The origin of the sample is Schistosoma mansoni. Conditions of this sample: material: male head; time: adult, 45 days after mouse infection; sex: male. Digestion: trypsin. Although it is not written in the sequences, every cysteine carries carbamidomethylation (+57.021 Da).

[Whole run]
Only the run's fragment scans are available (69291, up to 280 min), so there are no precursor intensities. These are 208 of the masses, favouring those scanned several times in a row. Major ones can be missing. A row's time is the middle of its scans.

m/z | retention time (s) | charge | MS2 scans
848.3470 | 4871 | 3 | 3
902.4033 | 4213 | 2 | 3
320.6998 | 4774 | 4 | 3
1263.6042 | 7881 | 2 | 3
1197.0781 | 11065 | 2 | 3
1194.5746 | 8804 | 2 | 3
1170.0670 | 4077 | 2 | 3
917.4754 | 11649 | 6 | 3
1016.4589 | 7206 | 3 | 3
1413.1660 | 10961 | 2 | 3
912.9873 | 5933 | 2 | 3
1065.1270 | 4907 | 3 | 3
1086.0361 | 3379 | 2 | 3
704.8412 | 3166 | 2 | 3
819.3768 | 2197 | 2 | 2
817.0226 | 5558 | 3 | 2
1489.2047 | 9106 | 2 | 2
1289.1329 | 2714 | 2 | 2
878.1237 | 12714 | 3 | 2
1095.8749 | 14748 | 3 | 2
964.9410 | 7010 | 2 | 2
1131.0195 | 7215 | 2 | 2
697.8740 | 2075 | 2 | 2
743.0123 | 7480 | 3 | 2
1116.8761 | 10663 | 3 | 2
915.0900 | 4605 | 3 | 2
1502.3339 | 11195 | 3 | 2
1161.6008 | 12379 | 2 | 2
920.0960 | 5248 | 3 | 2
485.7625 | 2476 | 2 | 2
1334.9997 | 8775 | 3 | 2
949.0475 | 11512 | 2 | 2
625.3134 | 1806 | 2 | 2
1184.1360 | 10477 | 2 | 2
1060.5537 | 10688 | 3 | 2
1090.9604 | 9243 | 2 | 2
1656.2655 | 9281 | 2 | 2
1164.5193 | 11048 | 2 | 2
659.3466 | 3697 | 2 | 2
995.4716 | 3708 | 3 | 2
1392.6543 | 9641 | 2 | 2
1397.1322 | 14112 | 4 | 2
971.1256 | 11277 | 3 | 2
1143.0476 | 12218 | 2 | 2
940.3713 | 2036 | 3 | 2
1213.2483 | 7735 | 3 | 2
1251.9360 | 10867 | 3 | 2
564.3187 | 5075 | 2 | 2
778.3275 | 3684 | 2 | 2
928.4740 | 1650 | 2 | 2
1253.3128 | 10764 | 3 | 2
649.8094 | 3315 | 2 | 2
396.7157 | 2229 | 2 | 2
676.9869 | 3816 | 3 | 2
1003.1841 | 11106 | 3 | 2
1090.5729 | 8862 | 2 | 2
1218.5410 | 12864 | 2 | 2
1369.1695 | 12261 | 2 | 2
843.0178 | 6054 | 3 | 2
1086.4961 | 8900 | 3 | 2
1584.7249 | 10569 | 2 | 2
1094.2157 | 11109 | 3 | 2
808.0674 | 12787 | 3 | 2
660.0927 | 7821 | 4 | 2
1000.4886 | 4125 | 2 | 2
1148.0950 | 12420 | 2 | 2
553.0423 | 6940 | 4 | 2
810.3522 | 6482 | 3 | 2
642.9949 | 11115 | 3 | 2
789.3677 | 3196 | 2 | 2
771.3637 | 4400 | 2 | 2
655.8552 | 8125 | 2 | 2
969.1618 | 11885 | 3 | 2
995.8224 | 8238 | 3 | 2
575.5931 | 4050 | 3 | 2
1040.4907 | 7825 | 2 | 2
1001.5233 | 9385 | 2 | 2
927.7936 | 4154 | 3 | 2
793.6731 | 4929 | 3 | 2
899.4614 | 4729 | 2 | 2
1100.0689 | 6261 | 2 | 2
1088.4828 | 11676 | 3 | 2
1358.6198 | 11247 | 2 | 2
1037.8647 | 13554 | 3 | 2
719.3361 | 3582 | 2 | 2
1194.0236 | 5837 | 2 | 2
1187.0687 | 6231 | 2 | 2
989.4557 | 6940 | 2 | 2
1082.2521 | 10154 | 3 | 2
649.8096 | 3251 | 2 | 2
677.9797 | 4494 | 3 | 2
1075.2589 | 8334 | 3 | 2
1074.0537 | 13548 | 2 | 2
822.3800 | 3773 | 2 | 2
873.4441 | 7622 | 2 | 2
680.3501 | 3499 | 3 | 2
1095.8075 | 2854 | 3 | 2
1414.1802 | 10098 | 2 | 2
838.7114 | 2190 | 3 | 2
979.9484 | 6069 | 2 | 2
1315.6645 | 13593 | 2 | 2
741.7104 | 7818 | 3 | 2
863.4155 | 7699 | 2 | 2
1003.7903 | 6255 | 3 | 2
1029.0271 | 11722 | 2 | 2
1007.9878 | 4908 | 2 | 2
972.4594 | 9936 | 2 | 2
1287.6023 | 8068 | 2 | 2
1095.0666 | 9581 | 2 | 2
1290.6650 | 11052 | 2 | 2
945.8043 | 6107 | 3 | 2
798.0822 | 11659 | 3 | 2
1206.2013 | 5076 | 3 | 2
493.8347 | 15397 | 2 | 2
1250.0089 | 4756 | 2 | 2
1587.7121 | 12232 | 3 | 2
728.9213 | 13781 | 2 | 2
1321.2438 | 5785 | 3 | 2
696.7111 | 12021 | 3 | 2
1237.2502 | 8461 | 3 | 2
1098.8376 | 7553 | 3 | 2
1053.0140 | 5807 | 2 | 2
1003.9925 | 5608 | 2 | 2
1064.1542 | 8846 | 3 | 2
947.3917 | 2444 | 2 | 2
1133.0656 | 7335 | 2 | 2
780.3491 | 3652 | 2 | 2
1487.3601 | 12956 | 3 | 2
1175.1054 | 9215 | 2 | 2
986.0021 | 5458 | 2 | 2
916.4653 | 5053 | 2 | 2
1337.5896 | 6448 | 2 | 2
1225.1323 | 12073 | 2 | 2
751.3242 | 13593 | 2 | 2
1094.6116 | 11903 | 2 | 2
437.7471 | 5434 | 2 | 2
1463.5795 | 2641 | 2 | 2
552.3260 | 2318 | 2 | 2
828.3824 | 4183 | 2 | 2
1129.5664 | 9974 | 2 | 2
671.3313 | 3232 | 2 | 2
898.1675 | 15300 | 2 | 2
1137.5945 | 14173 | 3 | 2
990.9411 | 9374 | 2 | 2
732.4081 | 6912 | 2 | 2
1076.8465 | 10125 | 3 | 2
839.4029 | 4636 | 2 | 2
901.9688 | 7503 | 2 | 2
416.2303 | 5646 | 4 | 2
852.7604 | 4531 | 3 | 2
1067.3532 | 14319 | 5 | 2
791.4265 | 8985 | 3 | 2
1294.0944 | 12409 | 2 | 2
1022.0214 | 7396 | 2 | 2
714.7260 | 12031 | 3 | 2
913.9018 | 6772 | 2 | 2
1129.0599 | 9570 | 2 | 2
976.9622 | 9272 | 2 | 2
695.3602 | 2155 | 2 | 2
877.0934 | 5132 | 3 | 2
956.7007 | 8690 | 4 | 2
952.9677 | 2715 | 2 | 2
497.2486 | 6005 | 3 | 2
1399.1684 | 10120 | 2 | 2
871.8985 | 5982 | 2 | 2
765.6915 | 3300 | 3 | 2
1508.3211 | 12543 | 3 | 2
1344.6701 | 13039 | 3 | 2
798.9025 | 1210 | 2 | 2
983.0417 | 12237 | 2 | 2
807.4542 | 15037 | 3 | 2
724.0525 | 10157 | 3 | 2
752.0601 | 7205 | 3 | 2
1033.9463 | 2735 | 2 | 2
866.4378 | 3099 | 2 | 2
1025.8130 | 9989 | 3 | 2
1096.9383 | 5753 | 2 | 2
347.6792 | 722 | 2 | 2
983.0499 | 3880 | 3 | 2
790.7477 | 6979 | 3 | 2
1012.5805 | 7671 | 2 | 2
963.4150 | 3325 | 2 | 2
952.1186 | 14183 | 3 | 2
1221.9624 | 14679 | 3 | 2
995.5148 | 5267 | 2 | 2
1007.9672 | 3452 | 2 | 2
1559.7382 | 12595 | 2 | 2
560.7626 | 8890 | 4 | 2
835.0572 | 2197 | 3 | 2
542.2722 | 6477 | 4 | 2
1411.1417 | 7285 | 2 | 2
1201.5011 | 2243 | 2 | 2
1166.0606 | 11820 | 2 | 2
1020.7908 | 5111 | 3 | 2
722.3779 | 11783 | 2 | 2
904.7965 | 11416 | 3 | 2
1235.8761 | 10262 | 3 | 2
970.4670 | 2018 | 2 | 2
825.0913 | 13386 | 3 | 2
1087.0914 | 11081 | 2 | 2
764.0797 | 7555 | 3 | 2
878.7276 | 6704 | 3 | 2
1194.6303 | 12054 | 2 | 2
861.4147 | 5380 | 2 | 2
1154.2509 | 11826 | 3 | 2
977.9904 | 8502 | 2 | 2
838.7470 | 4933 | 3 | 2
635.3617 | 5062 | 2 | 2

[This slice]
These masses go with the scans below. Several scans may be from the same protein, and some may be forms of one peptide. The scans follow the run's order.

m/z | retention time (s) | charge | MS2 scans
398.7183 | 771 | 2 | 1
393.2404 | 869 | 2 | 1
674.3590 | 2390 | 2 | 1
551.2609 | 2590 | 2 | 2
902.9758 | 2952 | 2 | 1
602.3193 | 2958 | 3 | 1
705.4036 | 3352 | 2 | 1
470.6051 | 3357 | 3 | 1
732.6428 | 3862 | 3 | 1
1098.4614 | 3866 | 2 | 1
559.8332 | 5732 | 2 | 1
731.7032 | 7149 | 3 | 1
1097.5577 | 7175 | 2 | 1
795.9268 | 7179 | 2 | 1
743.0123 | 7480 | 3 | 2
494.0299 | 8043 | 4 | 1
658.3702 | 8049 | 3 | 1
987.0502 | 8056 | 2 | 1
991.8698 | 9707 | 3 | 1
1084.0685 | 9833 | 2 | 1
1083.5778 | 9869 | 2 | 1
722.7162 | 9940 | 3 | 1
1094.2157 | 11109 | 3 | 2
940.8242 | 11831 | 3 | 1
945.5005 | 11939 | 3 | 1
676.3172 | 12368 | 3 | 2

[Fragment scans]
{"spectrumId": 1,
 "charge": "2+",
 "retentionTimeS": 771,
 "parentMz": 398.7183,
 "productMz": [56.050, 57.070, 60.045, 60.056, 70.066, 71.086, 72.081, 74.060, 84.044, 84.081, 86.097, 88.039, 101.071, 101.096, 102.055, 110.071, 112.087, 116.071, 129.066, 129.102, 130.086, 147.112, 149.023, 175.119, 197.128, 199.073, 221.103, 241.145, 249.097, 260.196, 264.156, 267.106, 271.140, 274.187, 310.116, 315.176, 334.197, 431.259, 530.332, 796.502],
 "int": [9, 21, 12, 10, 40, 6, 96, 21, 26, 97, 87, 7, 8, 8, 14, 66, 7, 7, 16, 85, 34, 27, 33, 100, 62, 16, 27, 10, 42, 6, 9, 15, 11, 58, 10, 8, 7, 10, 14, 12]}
Candidates:
1) EHVGNLK, 99%
Source protein: Dynein light intermediate chain (A0A3Q0KLQ5)
Peaks accounted for: imm(K-NH3) = 84.081, imm(V) = 72.081, imm(L/I) = 86.097, y1-H2O = 129.102, imm(H) = 110.071, b2-H2O = 249.097, y1-NH3 = 130.086, y1 = 147.112, imm(E-H2O) = 84.044, b2 = 267.106, y5 = 530.332, a1 = 102.055, internal-VGN = 271.140, y4 = 431.259, y6 2+ = 334.197, y2 = 260.196

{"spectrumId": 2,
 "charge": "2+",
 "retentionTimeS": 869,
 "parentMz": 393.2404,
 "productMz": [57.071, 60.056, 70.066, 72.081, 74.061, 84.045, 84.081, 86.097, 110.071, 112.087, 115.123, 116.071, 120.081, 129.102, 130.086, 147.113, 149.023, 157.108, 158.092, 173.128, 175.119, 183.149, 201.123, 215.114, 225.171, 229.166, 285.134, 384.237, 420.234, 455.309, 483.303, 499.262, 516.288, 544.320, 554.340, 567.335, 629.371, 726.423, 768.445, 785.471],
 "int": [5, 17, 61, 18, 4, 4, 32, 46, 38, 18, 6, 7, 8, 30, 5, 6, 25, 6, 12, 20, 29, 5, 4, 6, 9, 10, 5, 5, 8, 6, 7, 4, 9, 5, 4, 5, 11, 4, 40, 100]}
Candidates:
1) RLNVAGR, 99%
Source protein: Actin-related protein 2 (A0A3Q0KJR3)
Peaks accounted for: parent = 785.471, imm(L/I) = 86.097, y1 = 175.119, imm(R-NH3) = 112.087, imm(V) = 72.081, y1-NH3 = 158.092, y6 = 629.371, y5 = 516.288, b4 = 483.303, a4 = 455.309, y1-H2O = 157.108, y2-NH3 = 215.114, b3 = 384.237, b5 = 554.340, y5-NH3 = 499.262

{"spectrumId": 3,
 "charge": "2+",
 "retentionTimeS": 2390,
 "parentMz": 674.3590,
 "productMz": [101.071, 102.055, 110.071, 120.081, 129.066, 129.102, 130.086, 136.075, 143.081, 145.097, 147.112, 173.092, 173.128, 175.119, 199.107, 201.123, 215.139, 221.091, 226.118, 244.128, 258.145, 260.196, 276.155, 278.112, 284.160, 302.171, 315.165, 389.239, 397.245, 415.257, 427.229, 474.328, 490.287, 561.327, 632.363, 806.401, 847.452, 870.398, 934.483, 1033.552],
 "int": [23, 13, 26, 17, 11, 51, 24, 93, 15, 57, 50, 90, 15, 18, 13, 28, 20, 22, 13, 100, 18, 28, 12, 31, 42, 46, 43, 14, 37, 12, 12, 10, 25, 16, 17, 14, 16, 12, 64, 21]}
Candidates:
1) TAAAVSSQAATLEK, 99%
Source protein: Sulfide:quinone oxidoreductase, mitochondrial (A0A3Q0KGN3)
Peaks accounted for: b3 = 244.128, b2 = 173.092, y9 = 934.483, a2 = 145.097, y1-H2O = 129.102, y1 = 147.112, b4 = 315.165, y4 = 490.287, y1-NH3 = 130.086, imm(Q) = 101.071, y10 = 1033.552, internal-TL = 215.139, y2-H2O = 258.145, y6 = 632.363, y8 = 847.452, y5 = 561.327, internal-AA = 143.081, y3 = 389.239, b3-H2O = 226.118, imm(E) = 102.055, y2 = 276.155

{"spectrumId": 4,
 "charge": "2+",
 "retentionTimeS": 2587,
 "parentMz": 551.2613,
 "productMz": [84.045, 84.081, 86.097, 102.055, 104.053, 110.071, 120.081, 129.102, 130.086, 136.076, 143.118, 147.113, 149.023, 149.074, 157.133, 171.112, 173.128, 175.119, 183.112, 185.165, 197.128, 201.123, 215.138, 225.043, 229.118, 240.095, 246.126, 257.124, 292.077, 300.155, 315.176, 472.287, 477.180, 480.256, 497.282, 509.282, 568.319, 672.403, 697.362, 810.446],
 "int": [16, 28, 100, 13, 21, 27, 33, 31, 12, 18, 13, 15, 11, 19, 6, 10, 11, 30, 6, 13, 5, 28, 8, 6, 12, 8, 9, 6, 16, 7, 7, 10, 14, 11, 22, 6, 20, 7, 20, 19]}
Candidates:
1) MCIEAPPQR, 99%
Source protein: Actin-related protein 2 (A0A3Q0KJR3)
Peaks accounted for: imm(L/I) = 86.097, y1 = 175.119, y4 = 497.282, imm(M) = 104.053, y5 = 568.319, y6 = 697.362, y7 = 810.446, b2 = 292.077, imm(E-H2O) = 84.045, imm(E) = 102.055, y4-NH3 = 480.256

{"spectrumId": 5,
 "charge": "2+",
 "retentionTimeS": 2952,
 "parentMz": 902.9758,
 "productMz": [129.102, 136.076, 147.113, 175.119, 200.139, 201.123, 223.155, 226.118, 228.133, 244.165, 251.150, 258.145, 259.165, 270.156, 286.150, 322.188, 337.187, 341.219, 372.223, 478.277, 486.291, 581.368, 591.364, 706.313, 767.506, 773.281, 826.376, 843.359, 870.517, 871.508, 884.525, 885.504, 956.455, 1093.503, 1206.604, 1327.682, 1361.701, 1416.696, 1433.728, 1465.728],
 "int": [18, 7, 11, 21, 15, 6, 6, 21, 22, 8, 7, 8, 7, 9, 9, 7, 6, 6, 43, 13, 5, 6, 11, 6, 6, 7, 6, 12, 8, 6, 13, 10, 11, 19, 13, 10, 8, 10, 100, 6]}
Candidates:
1) NLLHLHRPSYSDPQK, 99%
Source protein: Sulfide:quinone oxidoreductase, mitochondrial (A0A3Q0KGN3)
Peaks accounted for: b12 = 1433.728, y3 = 372.223, b2 = 228.133, internal-PQ = 226.118, y1-H2O = 129.102, a2 = 200.139, b7 = 884.525, b4 = 478.277, y1 = 147.113, b5 = 591.364, b12-NH3 = 1416.696, y11 = 1327.682, y2-NH3 = 258.145, internal-LH = 251.150, imm(Y) = 136.076, b3 = 341.219, internal-LH-CO = 223.155

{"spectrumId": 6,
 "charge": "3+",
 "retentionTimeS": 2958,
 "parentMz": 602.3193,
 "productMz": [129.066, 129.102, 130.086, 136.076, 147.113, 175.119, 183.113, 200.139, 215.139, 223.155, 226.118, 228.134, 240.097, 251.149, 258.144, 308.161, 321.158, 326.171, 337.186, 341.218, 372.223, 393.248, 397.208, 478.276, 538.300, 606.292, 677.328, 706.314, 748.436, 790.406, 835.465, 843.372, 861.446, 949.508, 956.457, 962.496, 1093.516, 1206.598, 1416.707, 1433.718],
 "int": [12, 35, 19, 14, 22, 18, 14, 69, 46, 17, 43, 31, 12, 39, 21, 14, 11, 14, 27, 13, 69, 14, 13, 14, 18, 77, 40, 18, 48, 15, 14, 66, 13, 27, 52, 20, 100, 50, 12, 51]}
Same neutral mass as scan 5, at another charge and at about the same time. Recurring here: that scan's b2, b3, b4, b12, y1 and y3.
Candidates:
1) NLLHLHRPSYSDPQK, 90%
Source protein: Sulfide:quinone oxidoreductase, mitochondrial (A0A3Q0KGN3)
Peaks accounted for: y3 = 372.223, a2 = 200.139, b12 = 1433.718, y1-H2O = 129.102, b2 = 228.134, y1 = 147.113, y2-NH3 = 258.144, y1-NH3 = 130.086, imm(Y) = 136.076, b4 = 478.276, b3 = 341.218, b12-NH3 = 1416.707

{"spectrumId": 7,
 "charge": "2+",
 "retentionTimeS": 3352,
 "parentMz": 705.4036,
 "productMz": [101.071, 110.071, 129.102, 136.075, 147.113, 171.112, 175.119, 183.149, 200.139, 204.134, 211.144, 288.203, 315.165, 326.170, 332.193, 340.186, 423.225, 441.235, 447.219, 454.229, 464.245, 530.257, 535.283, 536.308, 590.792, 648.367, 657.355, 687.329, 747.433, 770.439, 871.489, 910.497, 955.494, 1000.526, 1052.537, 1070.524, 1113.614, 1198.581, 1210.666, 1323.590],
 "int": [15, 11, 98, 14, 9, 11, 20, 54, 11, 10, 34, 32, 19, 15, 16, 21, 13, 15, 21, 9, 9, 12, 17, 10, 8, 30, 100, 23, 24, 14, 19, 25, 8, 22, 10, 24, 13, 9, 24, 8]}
Candidates:
1) AKPLETLPIDQGK, 99%
Source protein: Sulfide:quinone oxidoreductase, mitochondrial (A0A3Q0KGN3)
Peaks accounted for: y6 = 657.355, y1-H2O = 129.102, y11 = 1210.666, y9 = 1000.526, internal-PLE = 340.186, y4 = 447.219, y3-NH3 = 315.165, y8 = 871.489, y3 = 332.193, internal-PLET = 441.235, imm(Q) = 101.071, internal-PID = 326.170, y7 = 770.439, y10 = 1113.614, b2 = 200.139, y2 = 204.134, internal-PIDQ = 454.229, y1 = 147.113

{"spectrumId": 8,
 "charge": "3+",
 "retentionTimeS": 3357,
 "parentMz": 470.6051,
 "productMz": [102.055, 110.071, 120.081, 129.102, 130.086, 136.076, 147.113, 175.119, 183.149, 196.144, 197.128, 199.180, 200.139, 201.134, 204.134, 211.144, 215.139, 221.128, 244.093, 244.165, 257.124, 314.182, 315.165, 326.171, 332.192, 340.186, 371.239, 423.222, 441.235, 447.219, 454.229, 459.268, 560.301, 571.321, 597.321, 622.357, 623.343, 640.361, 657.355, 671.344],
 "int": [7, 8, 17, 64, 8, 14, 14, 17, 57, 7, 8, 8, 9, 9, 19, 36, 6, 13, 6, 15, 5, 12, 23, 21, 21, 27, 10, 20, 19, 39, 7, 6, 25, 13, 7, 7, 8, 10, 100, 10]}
Same neutral mass as scan 7, in a different charge state and at about the same time. The peaks in common include scan 7's b2, y1, y2, y3, y4 and y6.
Candidates:
1) AKPLETLPIDQGK, 99%
Source protein: Sulfide:quinone oxidoreductase, mitochondrial (A0A3Q0KGN3)
Peaks accounted for: y6 = 657.355, y1-H2O = 129.102, internal-PL-CO = 183.149, y4 = 447.219, internal-PL = 211.144, internal-PLE = 340.186, y5 = 560.301, y3-NH3 = 315.165, y3 = 332.192, internal-PID = 326.171, internal-PLET = 441.235, y2 = 204.134, y1 = 147.113, y3-H2O = 314.182, b6 = 640.361, b2 = 200.139, b6-NH3 = 623.343, y1-NH3 = 130.086, b4-NH3 2+ = 197.128, b6-H2O = 622.357, internal-PIDQ = 454.229, y11-NH3 2+ = 597.321, imm(E) = 102.055, internal-DQ = 244.093, internal-TL = 215.139

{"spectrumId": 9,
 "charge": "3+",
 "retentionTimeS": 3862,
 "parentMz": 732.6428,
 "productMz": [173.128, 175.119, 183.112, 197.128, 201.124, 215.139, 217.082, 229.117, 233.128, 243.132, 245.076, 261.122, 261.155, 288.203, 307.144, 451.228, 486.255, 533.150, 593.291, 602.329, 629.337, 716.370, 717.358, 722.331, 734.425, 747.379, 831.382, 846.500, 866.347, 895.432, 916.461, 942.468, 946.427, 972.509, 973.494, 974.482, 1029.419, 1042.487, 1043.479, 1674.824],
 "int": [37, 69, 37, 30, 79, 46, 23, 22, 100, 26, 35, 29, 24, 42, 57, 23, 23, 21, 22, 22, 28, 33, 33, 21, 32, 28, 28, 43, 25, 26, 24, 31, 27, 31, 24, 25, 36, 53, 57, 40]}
Candidates:
1) PYSTVTDCDKYEDSDLCK, 60%
2) another sequence or form, 40%
Source protein: Dynein light intermediate chain (A0A3Q0KLQ5), if the peptide is right
Peaks accounted for: a2 = 233.128, y2 = 307.144, y8 = 1029.419, b2 = 261.122, y7 = 866.347

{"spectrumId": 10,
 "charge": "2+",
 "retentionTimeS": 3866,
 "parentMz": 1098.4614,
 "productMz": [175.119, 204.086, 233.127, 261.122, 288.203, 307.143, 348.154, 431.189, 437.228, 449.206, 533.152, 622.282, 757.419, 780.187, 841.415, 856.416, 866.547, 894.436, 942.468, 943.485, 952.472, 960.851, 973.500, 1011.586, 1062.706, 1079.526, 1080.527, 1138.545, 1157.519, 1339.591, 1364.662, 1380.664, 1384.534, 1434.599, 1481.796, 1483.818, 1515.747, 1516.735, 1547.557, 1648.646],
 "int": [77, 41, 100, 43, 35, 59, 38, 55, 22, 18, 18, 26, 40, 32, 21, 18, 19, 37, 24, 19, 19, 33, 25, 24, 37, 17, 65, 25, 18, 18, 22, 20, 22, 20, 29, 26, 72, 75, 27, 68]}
Candidates:
1) PYSTVTDCDKYEDSDLCK, 90%
Source protein: Dynein light intermediate chain (A0A3Q0KLQ5)
Peaks accounted for: a2 = 233.127, y13 = 1648.646, y2 = 307.143, b4-H2O = 431.189, b2 = 261.122, b3 = 348.154, y5 = 622.282, y9 = 1157.519, b4 = 449.206

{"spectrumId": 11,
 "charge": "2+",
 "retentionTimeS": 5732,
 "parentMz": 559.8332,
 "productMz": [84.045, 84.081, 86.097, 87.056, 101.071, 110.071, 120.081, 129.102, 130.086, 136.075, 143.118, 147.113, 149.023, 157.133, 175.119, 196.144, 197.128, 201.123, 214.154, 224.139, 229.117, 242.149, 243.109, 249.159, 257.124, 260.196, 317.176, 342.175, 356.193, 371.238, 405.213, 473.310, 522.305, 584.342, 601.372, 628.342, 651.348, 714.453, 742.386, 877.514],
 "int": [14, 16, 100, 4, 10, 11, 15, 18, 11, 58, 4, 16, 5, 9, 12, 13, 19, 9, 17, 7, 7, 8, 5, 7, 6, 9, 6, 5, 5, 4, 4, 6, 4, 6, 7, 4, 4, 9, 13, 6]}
Candidates:
1) QLYLQNVLK, 99%
Source protein: Actin-related protein 2 (A0A3Q0KJR3)
Peaks accounted for: imm(L/I) = 86.097, imm(Y) = 136.075, y1-H2O = 129.102, a2 = 214.154, imm(K-NH3) = 84.081, y1 = 147.113, imm(Q-NH3) = 84.045, b6-H2O = 742.386, y1-NH3 = 130.086, a1 = 101.071, y2 = 260.196, y6 = 714.453, b2 = 242.149, b2-H2O = 224.139, y5 = 601.372, y7 = 877.514, y5-NH3 = 584.342, y4 = 473.310, internal-QNV = 342.175, internal-QN = 243.109, internal-LQN = 356.193, imm(N) = 87.056, b3 = 405.213, b5-H2O = 628.342

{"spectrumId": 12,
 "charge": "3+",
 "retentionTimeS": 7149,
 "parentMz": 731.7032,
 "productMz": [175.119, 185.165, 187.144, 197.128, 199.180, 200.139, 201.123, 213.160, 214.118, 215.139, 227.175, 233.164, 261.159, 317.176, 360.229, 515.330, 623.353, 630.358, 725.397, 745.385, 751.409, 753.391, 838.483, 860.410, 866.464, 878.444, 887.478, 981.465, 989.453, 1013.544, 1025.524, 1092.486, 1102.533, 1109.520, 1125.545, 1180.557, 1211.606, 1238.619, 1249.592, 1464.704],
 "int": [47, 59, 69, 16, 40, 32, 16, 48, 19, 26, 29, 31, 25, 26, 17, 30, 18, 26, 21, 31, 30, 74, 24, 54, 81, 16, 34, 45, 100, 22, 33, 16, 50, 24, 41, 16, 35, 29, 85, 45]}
Candidates:
1) AAVREPELFAQDDQSFLTR, 90%
Source protein: Dynein light intermediate chain (A0A3Q0KLQ5)
Peaks accounted for: b8 = 866.464, b7 = 753.391, y1 = 175.119, y8 = 981.465, y6 = 751.409, a8 = 838.483, y9 = 1109.520, b9 = 1013.544, a7 = 725.397, y5 = 623.353, y9-NH3 = 1092.486, y10 = 1180.557

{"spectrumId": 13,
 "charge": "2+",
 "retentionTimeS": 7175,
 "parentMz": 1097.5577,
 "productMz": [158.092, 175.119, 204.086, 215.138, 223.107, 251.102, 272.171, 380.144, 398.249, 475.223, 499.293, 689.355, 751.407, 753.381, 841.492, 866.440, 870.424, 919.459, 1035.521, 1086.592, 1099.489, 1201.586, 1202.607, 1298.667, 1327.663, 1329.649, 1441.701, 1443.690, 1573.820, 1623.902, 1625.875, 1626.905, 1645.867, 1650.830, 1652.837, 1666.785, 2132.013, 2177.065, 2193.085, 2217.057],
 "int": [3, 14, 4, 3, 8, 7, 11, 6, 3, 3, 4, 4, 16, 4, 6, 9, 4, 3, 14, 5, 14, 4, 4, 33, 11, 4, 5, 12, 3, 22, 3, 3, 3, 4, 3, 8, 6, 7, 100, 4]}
Candidates:
1) AAVREPELFAQDDQSFLTR selected as M+1, 90%
Source protein: Dynein light intermediate chain (A0A3Q0KLQ5)
Peaks accounted for: parent = 2193.085, y6 = 751.407, y1 = 175.119, b12 = 1327.663, y7 = 866.440, y14 = 1666.785, b7 = 753.381, b4 = 398.249, y1-NH3 = 158.092

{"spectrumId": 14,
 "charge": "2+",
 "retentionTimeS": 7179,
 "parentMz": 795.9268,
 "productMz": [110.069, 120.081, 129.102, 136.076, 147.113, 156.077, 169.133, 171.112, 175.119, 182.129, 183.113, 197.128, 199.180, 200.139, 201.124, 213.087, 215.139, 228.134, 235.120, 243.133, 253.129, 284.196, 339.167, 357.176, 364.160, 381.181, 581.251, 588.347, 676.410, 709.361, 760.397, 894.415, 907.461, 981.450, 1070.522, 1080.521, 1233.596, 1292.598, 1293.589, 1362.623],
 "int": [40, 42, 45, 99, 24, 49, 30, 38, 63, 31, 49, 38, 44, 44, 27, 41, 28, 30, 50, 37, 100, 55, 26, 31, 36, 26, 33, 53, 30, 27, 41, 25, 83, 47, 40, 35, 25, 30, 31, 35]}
Candidates:
1) IGILEENLTQVQPH, 90%
Source protein: Dynein light intermediate chain (A0A3Q0KLQ5)
Peaks accounted for: y2 = 253.129, b3 = 284.196, y2-H2O = 235.120, y1 = 156.077, imm(H) = 110.069, b2 = 171.112, y3-NH3 = 364.160, internal-ENL = 357.176, y6 = 709.361, internal-ENL-H2O = 339.167

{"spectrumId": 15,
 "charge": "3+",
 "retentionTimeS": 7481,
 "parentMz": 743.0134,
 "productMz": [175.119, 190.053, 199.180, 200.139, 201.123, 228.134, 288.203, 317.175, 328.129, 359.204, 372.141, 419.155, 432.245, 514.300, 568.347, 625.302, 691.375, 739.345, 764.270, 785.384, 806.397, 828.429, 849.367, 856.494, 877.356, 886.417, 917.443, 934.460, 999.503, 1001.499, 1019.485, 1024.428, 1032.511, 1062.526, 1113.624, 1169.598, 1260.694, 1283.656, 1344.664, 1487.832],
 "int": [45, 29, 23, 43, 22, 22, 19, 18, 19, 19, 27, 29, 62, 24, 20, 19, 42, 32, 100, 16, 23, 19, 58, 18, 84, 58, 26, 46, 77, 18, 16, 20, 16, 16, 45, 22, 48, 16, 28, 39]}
Candidates:
1) HN[Ammonia-loss]HYDNIFALGDCAALPTSK, 30%
2) HNHYDN[Ammonia-loss]IFALGDCAALPTSK, 5%
3) another sequence or form, 65%
Source protein: Sulfide:quinone oxidoreductase, mitochondrial (A0A3Q0KGN3), if the peptide is right
Peaks accounted for (first sequence): b6 = 764.270, b7 = 877.356, y4 = 432.245, a7 = 849.367, b3 = 372.141, b8 = 1024.428, y10 = 1019.485

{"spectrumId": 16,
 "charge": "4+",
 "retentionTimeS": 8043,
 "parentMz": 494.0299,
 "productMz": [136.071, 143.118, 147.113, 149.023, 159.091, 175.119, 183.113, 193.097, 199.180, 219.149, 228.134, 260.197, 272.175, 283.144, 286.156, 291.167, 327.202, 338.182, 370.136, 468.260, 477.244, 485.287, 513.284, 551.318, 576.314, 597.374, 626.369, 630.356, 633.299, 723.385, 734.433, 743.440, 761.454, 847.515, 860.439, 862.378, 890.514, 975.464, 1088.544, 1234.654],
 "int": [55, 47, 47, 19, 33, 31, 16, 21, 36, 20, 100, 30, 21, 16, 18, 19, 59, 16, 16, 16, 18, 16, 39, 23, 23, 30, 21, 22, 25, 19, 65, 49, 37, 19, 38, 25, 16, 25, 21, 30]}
Candidates:
1) LNVWILDGNTIHSHLLK, 99%
Source protein: Dynein light intermediate chain (A0A3Q0KLQ5)
Peaks accounted for: b2 = 228.134, y6 = 734.433, b3 = 327.202, y1 = 147.113, b4 = 513.284, imm(W) = 159.091, y2 = 260.197, y5 = 597.374, y11 = 1234.654, y10-H2O 2+ = 551.318, b5 = 626.369, b13-H2O 2+ = 723.385, y7 = 847.515, internal-VW = 286.156, a4 = 485.287, internal-IHS = 338.182

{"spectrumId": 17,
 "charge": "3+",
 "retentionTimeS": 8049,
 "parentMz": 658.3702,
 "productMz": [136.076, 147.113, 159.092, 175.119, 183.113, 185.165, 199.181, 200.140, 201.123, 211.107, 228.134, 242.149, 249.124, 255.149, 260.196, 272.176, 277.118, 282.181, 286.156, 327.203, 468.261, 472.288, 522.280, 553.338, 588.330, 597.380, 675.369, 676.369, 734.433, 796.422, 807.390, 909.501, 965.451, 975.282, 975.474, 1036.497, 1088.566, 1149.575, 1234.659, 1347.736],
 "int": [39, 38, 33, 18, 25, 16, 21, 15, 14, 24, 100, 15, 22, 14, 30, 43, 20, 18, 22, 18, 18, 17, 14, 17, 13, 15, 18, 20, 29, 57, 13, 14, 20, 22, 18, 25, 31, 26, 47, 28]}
Same neutral mass as scan 16, at another charge and at about the same time. Shared peaks include that scan's b2, b3, y1, y2, y5, y6 and y11.
Candidates:
1) LNVWILDGNTIHSHLLK, 99%
Source protein: Dynein light intermediate chain (A0A3Q0KLQ5)
Peaks accounted for: b2 = 228.134, y11 = 1234.659, y1 = 147.113, imm(W) = 159.092, y2 = 260.196, y6 = 734.433, y12 = 1347.736, b2-NH3 = 211.107, b3 = 327.203, y5 = 597.380, a2 = 200.140

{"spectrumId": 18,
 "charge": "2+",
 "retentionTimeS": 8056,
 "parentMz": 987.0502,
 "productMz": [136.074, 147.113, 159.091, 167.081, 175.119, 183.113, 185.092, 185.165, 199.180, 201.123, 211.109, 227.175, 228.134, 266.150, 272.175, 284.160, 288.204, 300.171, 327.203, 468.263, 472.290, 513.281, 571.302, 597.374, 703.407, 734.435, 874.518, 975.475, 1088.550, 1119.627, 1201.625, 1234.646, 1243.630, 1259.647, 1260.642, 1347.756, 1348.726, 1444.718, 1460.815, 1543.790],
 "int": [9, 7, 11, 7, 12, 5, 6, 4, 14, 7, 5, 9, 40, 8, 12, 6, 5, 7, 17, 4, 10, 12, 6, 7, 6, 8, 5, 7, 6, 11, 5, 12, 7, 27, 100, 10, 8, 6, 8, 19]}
Same neutral mass as scan 17, in a different charge state and at about the same time. The peaks in common include that scan's b2, b3, y1, y5, y6, y11 and y12.
Candidates:
1) LNVWILDGNTIHSHLLK, 99%
Source protein: Dynein light intermediate chain (A0A3Q0KLQ5)
Peaks accounted for: b2 = 228.134, b3 = 327.203, b4 = 513.281, y11 = 1234.646, y10 = 1119.627, imm(W) = 159.091, y12 = 1347.756, y13 = 1460.815, y6 = 734.435, y1 = 147.113, y5 = 597.374, b2-NH3 = 211.109

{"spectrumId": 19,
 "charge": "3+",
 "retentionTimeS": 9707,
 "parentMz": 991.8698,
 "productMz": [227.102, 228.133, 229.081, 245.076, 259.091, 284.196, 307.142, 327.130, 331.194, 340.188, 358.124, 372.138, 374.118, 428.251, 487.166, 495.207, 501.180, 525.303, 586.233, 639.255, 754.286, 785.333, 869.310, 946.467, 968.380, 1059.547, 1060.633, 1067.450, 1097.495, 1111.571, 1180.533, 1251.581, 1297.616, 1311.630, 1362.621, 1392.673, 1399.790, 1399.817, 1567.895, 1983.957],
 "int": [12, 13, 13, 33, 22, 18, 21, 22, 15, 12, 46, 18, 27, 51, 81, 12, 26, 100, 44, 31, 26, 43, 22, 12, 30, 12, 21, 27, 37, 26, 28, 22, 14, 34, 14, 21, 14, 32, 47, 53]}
Candidates:
1) IGILEENLTQVQPHSLYSDVVLPPPSK, 60%
2) another sequence or form, 40%
Source protein: Dynein light intermediate chain (A0A3Q0KLQ5), if the peptide is right
Peaks accounted for: y5 = 525.303, y4 = 428.251, b3 = 284.196, y3 = 331.194

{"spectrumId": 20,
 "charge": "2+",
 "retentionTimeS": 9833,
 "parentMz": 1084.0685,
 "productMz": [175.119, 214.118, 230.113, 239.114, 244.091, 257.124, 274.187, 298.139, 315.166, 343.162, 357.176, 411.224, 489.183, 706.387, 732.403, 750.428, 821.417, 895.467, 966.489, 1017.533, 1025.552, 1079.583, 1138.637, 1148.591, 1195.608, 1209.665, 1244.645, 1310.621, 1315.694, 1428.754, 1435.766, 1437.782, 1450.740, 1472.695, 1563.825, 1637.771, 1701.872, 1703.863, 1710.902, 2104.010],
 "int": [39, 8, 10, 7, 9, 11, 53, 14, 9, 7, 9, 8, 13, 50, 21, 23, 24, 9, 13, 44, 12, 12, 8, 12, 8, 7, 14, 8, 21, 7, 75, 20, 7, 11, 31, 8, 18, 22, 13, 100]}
Candidates:
1) VGGELFGAPEALFQPHLIDR selected as M+1, 99%
Source protein: Actin-related protein 2 (A0A3Q0KJR3)
Peaks accounted for: y12 = 1435.766, y1 = 175.119, y14 = 1563.825, y6 = 750.428, internal-APE = 298.139, y15 = 1710.902, y8 = 1025.552, a4 = 315.166, internal-GGEL = 357.176, internal-GGE = 244.091, internal-PEAL = 411.224, b3 = 214.118, y9 = 1138.637, b4 = 343.162, y10 = 1209.665

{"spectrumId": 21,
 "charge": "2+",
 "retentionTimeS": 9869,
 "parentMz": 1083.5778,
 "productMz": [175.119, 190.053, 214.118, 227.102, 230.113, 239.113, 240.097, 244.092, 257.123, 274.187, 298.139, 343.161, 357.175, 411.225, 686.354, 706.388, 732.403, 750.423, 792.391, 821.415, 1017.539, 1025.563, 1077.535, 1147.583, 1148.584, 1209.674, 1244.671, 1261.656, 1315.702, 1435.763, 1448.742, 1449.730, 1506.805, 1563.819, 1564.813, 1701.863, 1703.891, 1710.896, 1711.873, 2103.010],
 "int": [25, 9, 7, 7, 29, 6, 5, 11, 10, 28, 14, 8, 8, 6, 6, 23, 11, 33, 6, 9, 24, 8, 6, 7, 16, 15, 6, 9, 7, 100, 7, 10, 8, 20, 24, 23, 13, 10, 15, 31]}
Candidates:
1) VGGELFGAPEALFQPHLIDR, 90%
Source protein: Actin-related protein 2 (A0A3Q0KJR3)
Peaks accounted for: y12 = 1435.763, y6 = 750.423, y1 = 175.119, y14 M+1 = 1564.813, y14 = 1563.819, y10 = 1209.674, internal-APE = 298.139, internal-GGE = 244.092, y15 = 1710.896, b4 = 343.161, internal-GGEL = 357.175, y13 = 1506.805, b3 = 214.118, internal-PEALFQ = 686.354, internal-PEAL = 411.225

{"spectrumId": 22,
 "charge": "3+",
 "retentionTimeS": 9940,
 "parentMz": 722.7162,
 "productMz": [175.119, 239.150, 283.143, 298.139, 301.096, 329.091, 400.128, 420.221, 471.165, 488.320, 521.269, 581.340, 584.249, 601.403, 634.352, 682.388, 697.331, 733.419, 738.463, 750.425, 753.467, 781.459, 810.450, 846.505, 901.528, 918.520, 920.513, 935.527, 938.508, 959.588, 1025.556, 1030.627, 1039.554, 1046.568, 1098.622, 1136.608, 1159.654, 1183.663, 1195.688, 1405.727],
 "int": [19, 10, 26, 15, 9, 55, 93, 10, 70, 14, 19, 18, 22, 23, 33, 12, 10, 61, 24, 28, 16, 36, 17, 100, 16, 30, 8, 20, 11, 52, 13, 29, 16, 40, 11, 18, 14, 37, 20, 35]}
Candidates:
1) VGGELFGAPEALFQPHLIDR, 60%
2) another sequence or form, 40%
Source protein: Actin-related protein 2 (A0A3Q0KJR3), if the peptide is right
Peaks accounted for: y6 = 750.425, y1 = 175.119, y8 = 1025.556

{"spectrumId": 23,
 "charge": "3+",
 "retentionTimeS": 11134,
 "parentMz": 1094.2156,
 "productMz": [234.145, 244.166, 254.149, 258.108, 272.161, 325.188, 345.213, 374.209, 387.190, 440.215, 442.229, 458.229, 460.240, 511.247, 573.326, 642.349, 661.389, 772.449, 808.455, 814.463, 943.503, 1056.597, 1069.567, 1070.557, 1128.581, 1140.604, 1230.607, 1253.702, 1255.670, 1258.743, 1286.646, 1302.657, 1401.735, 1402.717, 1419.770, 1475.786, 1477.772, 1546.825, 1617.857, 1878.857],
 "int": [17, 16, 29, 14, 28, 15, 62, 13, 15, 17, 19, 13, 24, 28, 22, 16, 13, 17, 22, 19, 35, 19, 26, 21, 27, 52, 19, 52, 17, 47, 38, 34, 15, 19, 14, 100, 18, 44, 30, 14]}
Candidates:
1) SKPSSAVGGAAGTTGGPGSGASEGVLANFFNSLLSK, 60%
2) another sequence or form, 40%
Source protein: Dynein light intermediate chain (A0A3Q0KLQ5), if the peptide is right
Peaks accounted for: y10 = 1140.604, b16 = 1286.646, y9 = 1069.567, y7 = 808.455, internal-PSSAV = 442.229, y2 = 234.145, y6 = 661.389

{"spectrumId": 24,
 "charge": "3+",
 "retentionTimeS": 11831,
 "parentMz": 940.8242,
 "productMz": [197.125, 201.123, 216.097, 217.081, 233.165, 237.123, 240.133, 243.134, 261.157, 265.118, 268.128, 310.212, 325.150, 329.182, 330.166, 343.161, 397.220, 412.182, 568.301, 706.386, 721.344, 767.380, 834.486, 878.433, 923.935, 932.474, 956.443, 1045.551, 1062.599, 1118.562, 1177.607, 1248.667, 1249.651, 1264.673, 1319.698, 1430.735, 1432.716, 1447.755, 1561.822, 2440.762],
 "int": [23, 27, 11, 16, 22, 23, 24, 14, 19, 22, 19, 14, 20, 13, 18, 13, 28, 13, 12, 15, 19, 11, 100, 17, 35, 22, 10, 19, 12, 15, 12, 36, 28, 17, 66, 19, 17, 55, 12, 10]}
Candidates:
1) EGVGISELLFNTIQAADIDTRPGLYK, 90%
Source protein: Actin-related protein 2 (A0A3Q0KJR3)
Peaks accounted for: y7 = 834.486, y12 = 1319.698, y13 = 1447.755, y11 = 1248.667, internal-IS = 201.123, y8-NH3 = 932.474, b4-H2O = 325.150, b3-H2O = 268.128, y13-NH3 = 1430.735, b10 = 1045.551, internal-ISE = 330.166, internal-SE = 217.081, internal-EL = 243.134, b4 = 343.161, internal-NTI = 329.182, y9 = 1062.599, y10 = 1177.607, internal-NT = 216.097

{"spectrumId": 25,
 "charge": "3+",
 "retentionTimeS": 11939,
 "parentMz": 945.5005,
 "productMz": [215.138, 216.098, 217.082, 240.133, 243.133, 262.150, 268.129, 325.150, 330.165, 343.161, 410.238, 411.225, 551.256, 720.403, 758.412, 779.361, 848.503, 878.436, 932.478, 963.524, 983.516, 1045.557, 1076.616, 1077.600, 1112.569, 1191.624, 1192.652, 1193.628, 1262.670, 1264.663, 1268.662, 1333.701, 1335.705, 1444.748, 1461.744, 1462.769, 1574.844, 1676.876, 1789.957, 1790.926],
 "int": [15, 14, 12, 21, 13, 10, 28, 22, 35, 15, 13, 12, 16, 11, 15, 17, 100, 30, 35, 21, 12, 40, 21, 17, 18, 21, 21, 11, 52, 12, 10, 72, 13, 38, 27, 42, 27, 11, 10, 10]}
Candidates:
1) EGVGISELLFNTIQAADIDTR[Methyl]PGLYK, 35%
2) another sequence or form, 65%
Source protein: Actin-related protein 2 (A0A3Q0KJR3), if the peptide is right
Peaks accounted for: y7 = 848.503, y12 = 1333.701, y11 = 1262.670, b10 = 1045.557, y13-NH3 = 1444.748, internal-ISE = 330.165, b3-H2O = 268.129, y13 = 1461.744, y14 = 1574.844, b4-H2O = 325.150, y8 = 963.524, y9 = 1076.616, y10 = 1191.624, internal-TI = 215.138, b4 = 343.161, internal-NT = 216.098, b25-H2O 2+ = 1335.705, internal-EL = 243.133, internal-SE = 217.082, y16 = 1789.957

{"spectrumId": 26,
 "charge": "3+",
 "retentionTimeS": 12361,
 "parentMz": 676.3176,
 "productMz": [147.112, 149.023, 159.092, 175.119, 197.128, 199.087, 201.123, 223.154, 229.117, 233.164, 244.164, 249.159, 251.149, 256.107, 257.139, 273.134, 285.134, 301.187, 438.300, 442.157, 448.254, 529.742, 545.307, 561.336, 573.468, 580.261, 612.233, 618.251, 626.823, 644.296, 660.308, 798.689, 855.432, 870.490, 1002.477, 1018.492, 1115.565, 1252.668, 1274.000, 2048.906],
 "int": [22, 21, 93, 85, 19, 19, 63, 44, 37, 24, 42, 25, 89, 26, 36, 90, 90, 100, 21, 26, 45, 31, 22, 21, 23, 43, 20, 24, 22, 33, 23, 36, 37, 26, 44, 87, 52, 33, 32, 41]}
Candidates:
1) NWDDMIHLYDYIFGPK, 99%
Source protein: Actin-related protein 2 (A0A3Q0KJR3)
Peaks accounted for: y3 = 301.187, imm(W) = 159.092, a2 = 273.134, y9 = 1115.565, y4 = 448.254, y8 = 1002.477, y2 = 244.164, internal-YDY = 442.157, y1 = 147.112, y10 2+ = 626.823, y5 = 561.336

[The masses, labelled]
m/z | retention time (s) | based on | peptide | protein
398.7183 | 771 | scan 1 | EHVGNLK | Dynein light intermediate chain (A0A3Q0KLQ5)
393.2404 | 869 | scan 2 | RLNVAGR | Actin-related protein 2 (A0A3Q0KJR3)
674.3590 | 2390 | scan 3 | TAAAVSSQAATLEK | Sulfide:quinone oxidoreductase, mitochondrial (A0A3Q0KGN3)
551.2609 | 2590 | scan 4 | MCIEAPPQR | Actin-related protein 2 (A0A3Q0KJR3)
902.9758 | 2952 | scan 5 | NLLHLHRPSYSDPQK | Sulfide:quinone oxidoreductase, mitochondrial (A0A3Q0KGN3)
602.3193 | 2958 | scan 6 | NLLHLHRPSYSDPQK | Sulfide:quinone oxidoreductase, mitochondrial (A0A3Q0KGN3)
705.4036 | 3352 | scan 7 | AKPLETLPIDQGK | Sulfide:quinone oxidoreductase, mitochondrial (A0A3Q0KGN3)
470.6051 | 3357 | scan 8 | AKPLETLPIDQGK | Sulfide:quinone oxidoreductase, mitochondrial (A0A3Q0KGN3)
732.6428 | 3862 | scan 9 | PYSTVTDCDKYEDSDLCK (uncertain) | Dynein light intermediate chain (A0A3Q0KLQ5), if the peptide is right
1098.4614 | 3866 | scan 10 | PYSTVTDCDKYEDSDLCK | Dynein light intermediate chain (A0A3Q0KLQ5)
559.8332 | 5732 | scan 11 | QLYLQNVLK | Actin-related protein 2 (A0A3Q0KJR3)
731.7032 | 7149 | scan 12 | AAVREPELFAQDDQSFLTR | Dynein light intermediate chain (A0A3Q0KLQ5)
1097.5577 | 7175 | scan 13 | AAVREPELFAQDDQSFLTR selected as M+1 | Dynein light intermediate chain (A0A3Q0KLQ5)
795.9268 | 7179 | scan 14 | IGILEENLTQVQPH | Dynein light intermediate chain (A0A3Q0KLQ5)
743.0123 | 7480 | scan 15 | HN[Ammonia-loss]HYDNIFALGDCAALPTSK (only a guess) | Sulfide:quinone oxidoreductase, mitochondrial (A0A3Q0KGN3), if the peptide is right
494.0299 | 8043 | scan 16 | LNVWILDGNTIHSHLLK | Dynein light intermediate chain (A0A3Q0KLQ5)
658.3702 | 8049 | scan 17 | LNVWILDGNTIHSHLLK | Dynein light intermediate chain (A0A3Q0KLQ5)
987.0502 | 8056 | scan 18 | LNVWILDGNTIHSHLLK | Dynein light intermediate chain (A0A3Q0KLQ5)
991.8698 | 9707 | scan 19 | IGILEENLTQVQPHSLYSDVVLPPPSK (uncertain) | Dynein light intermediate chain (A0A3Q0KLQ5), if the peptide is right
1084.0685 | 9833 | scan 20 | VGGELFGAPEALFQPHLIDR selected as M+1 | Actin-related protein 2 (A0A3Q0KJR3)
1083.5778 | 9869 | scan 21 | VGGELFGAPEALFQPHLIDR | Actin-related protein 2 (A0A3Q0KJR3)
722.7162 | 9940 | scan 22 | VGGELFGAPEALFQPHLIDR (uncertain) | Actin-related protein 2 (A0A3Q0KJR3), if the peptide is right
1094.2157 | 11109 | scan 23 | SKPSSAVGGAAGTTGGPGSGASEGVLANFFNSLLSK (uncertain) | Dynein light intermediate chain (A0A3Q0KLQ5), if the peptide is right
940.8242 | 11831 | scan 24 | EGVGISELLFNTIQAADIDTRPGLYK | Actin-related protein 2 (A0A3Q0KJR3)
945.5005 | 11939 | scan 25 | EGVGISELLFNTIQAADIDTR[Methyl]PGLYK (only a guess) | Actin-related protein 2 (A0A3Q0KJR3), if the peptide is right
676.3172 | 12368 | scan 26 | NWDDMIHLYDYIFGPK | Actin-related protein 2 (A0A3Q0KJR3)

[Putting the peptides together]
- Scans 1, 10, 12, 13, 14, 16, 17 and 18: 5 peptides of Dynein light intermediate chain (A0A3Q0KLQ5). These scans cover residues 2-19, 93-109, 147-153, 356-369 and 384-402 of its 592 residues. Scans 9, 19 and 23 may belong here too.
- Scans 2, 4, 11, 20, 21, 24 and 26: 6 peptides of Actin-related protein 2 (A0A3Q0KJR3). These scans cover residues 83-98, 183-189, 275-320, 344-352 and 363-371 of its 415 residues. Scans 22 and 25 may belong here too.
- Scans 3, 5, 6, 7 and 8: 3 peptides of Sulfide:quinone oxidoreductase, mitochondrial (A0A3Q0KGN3). These scans cover residues 381-394, 434-446 and 480-494 of its 494 residues. Scan 15 may belong here too.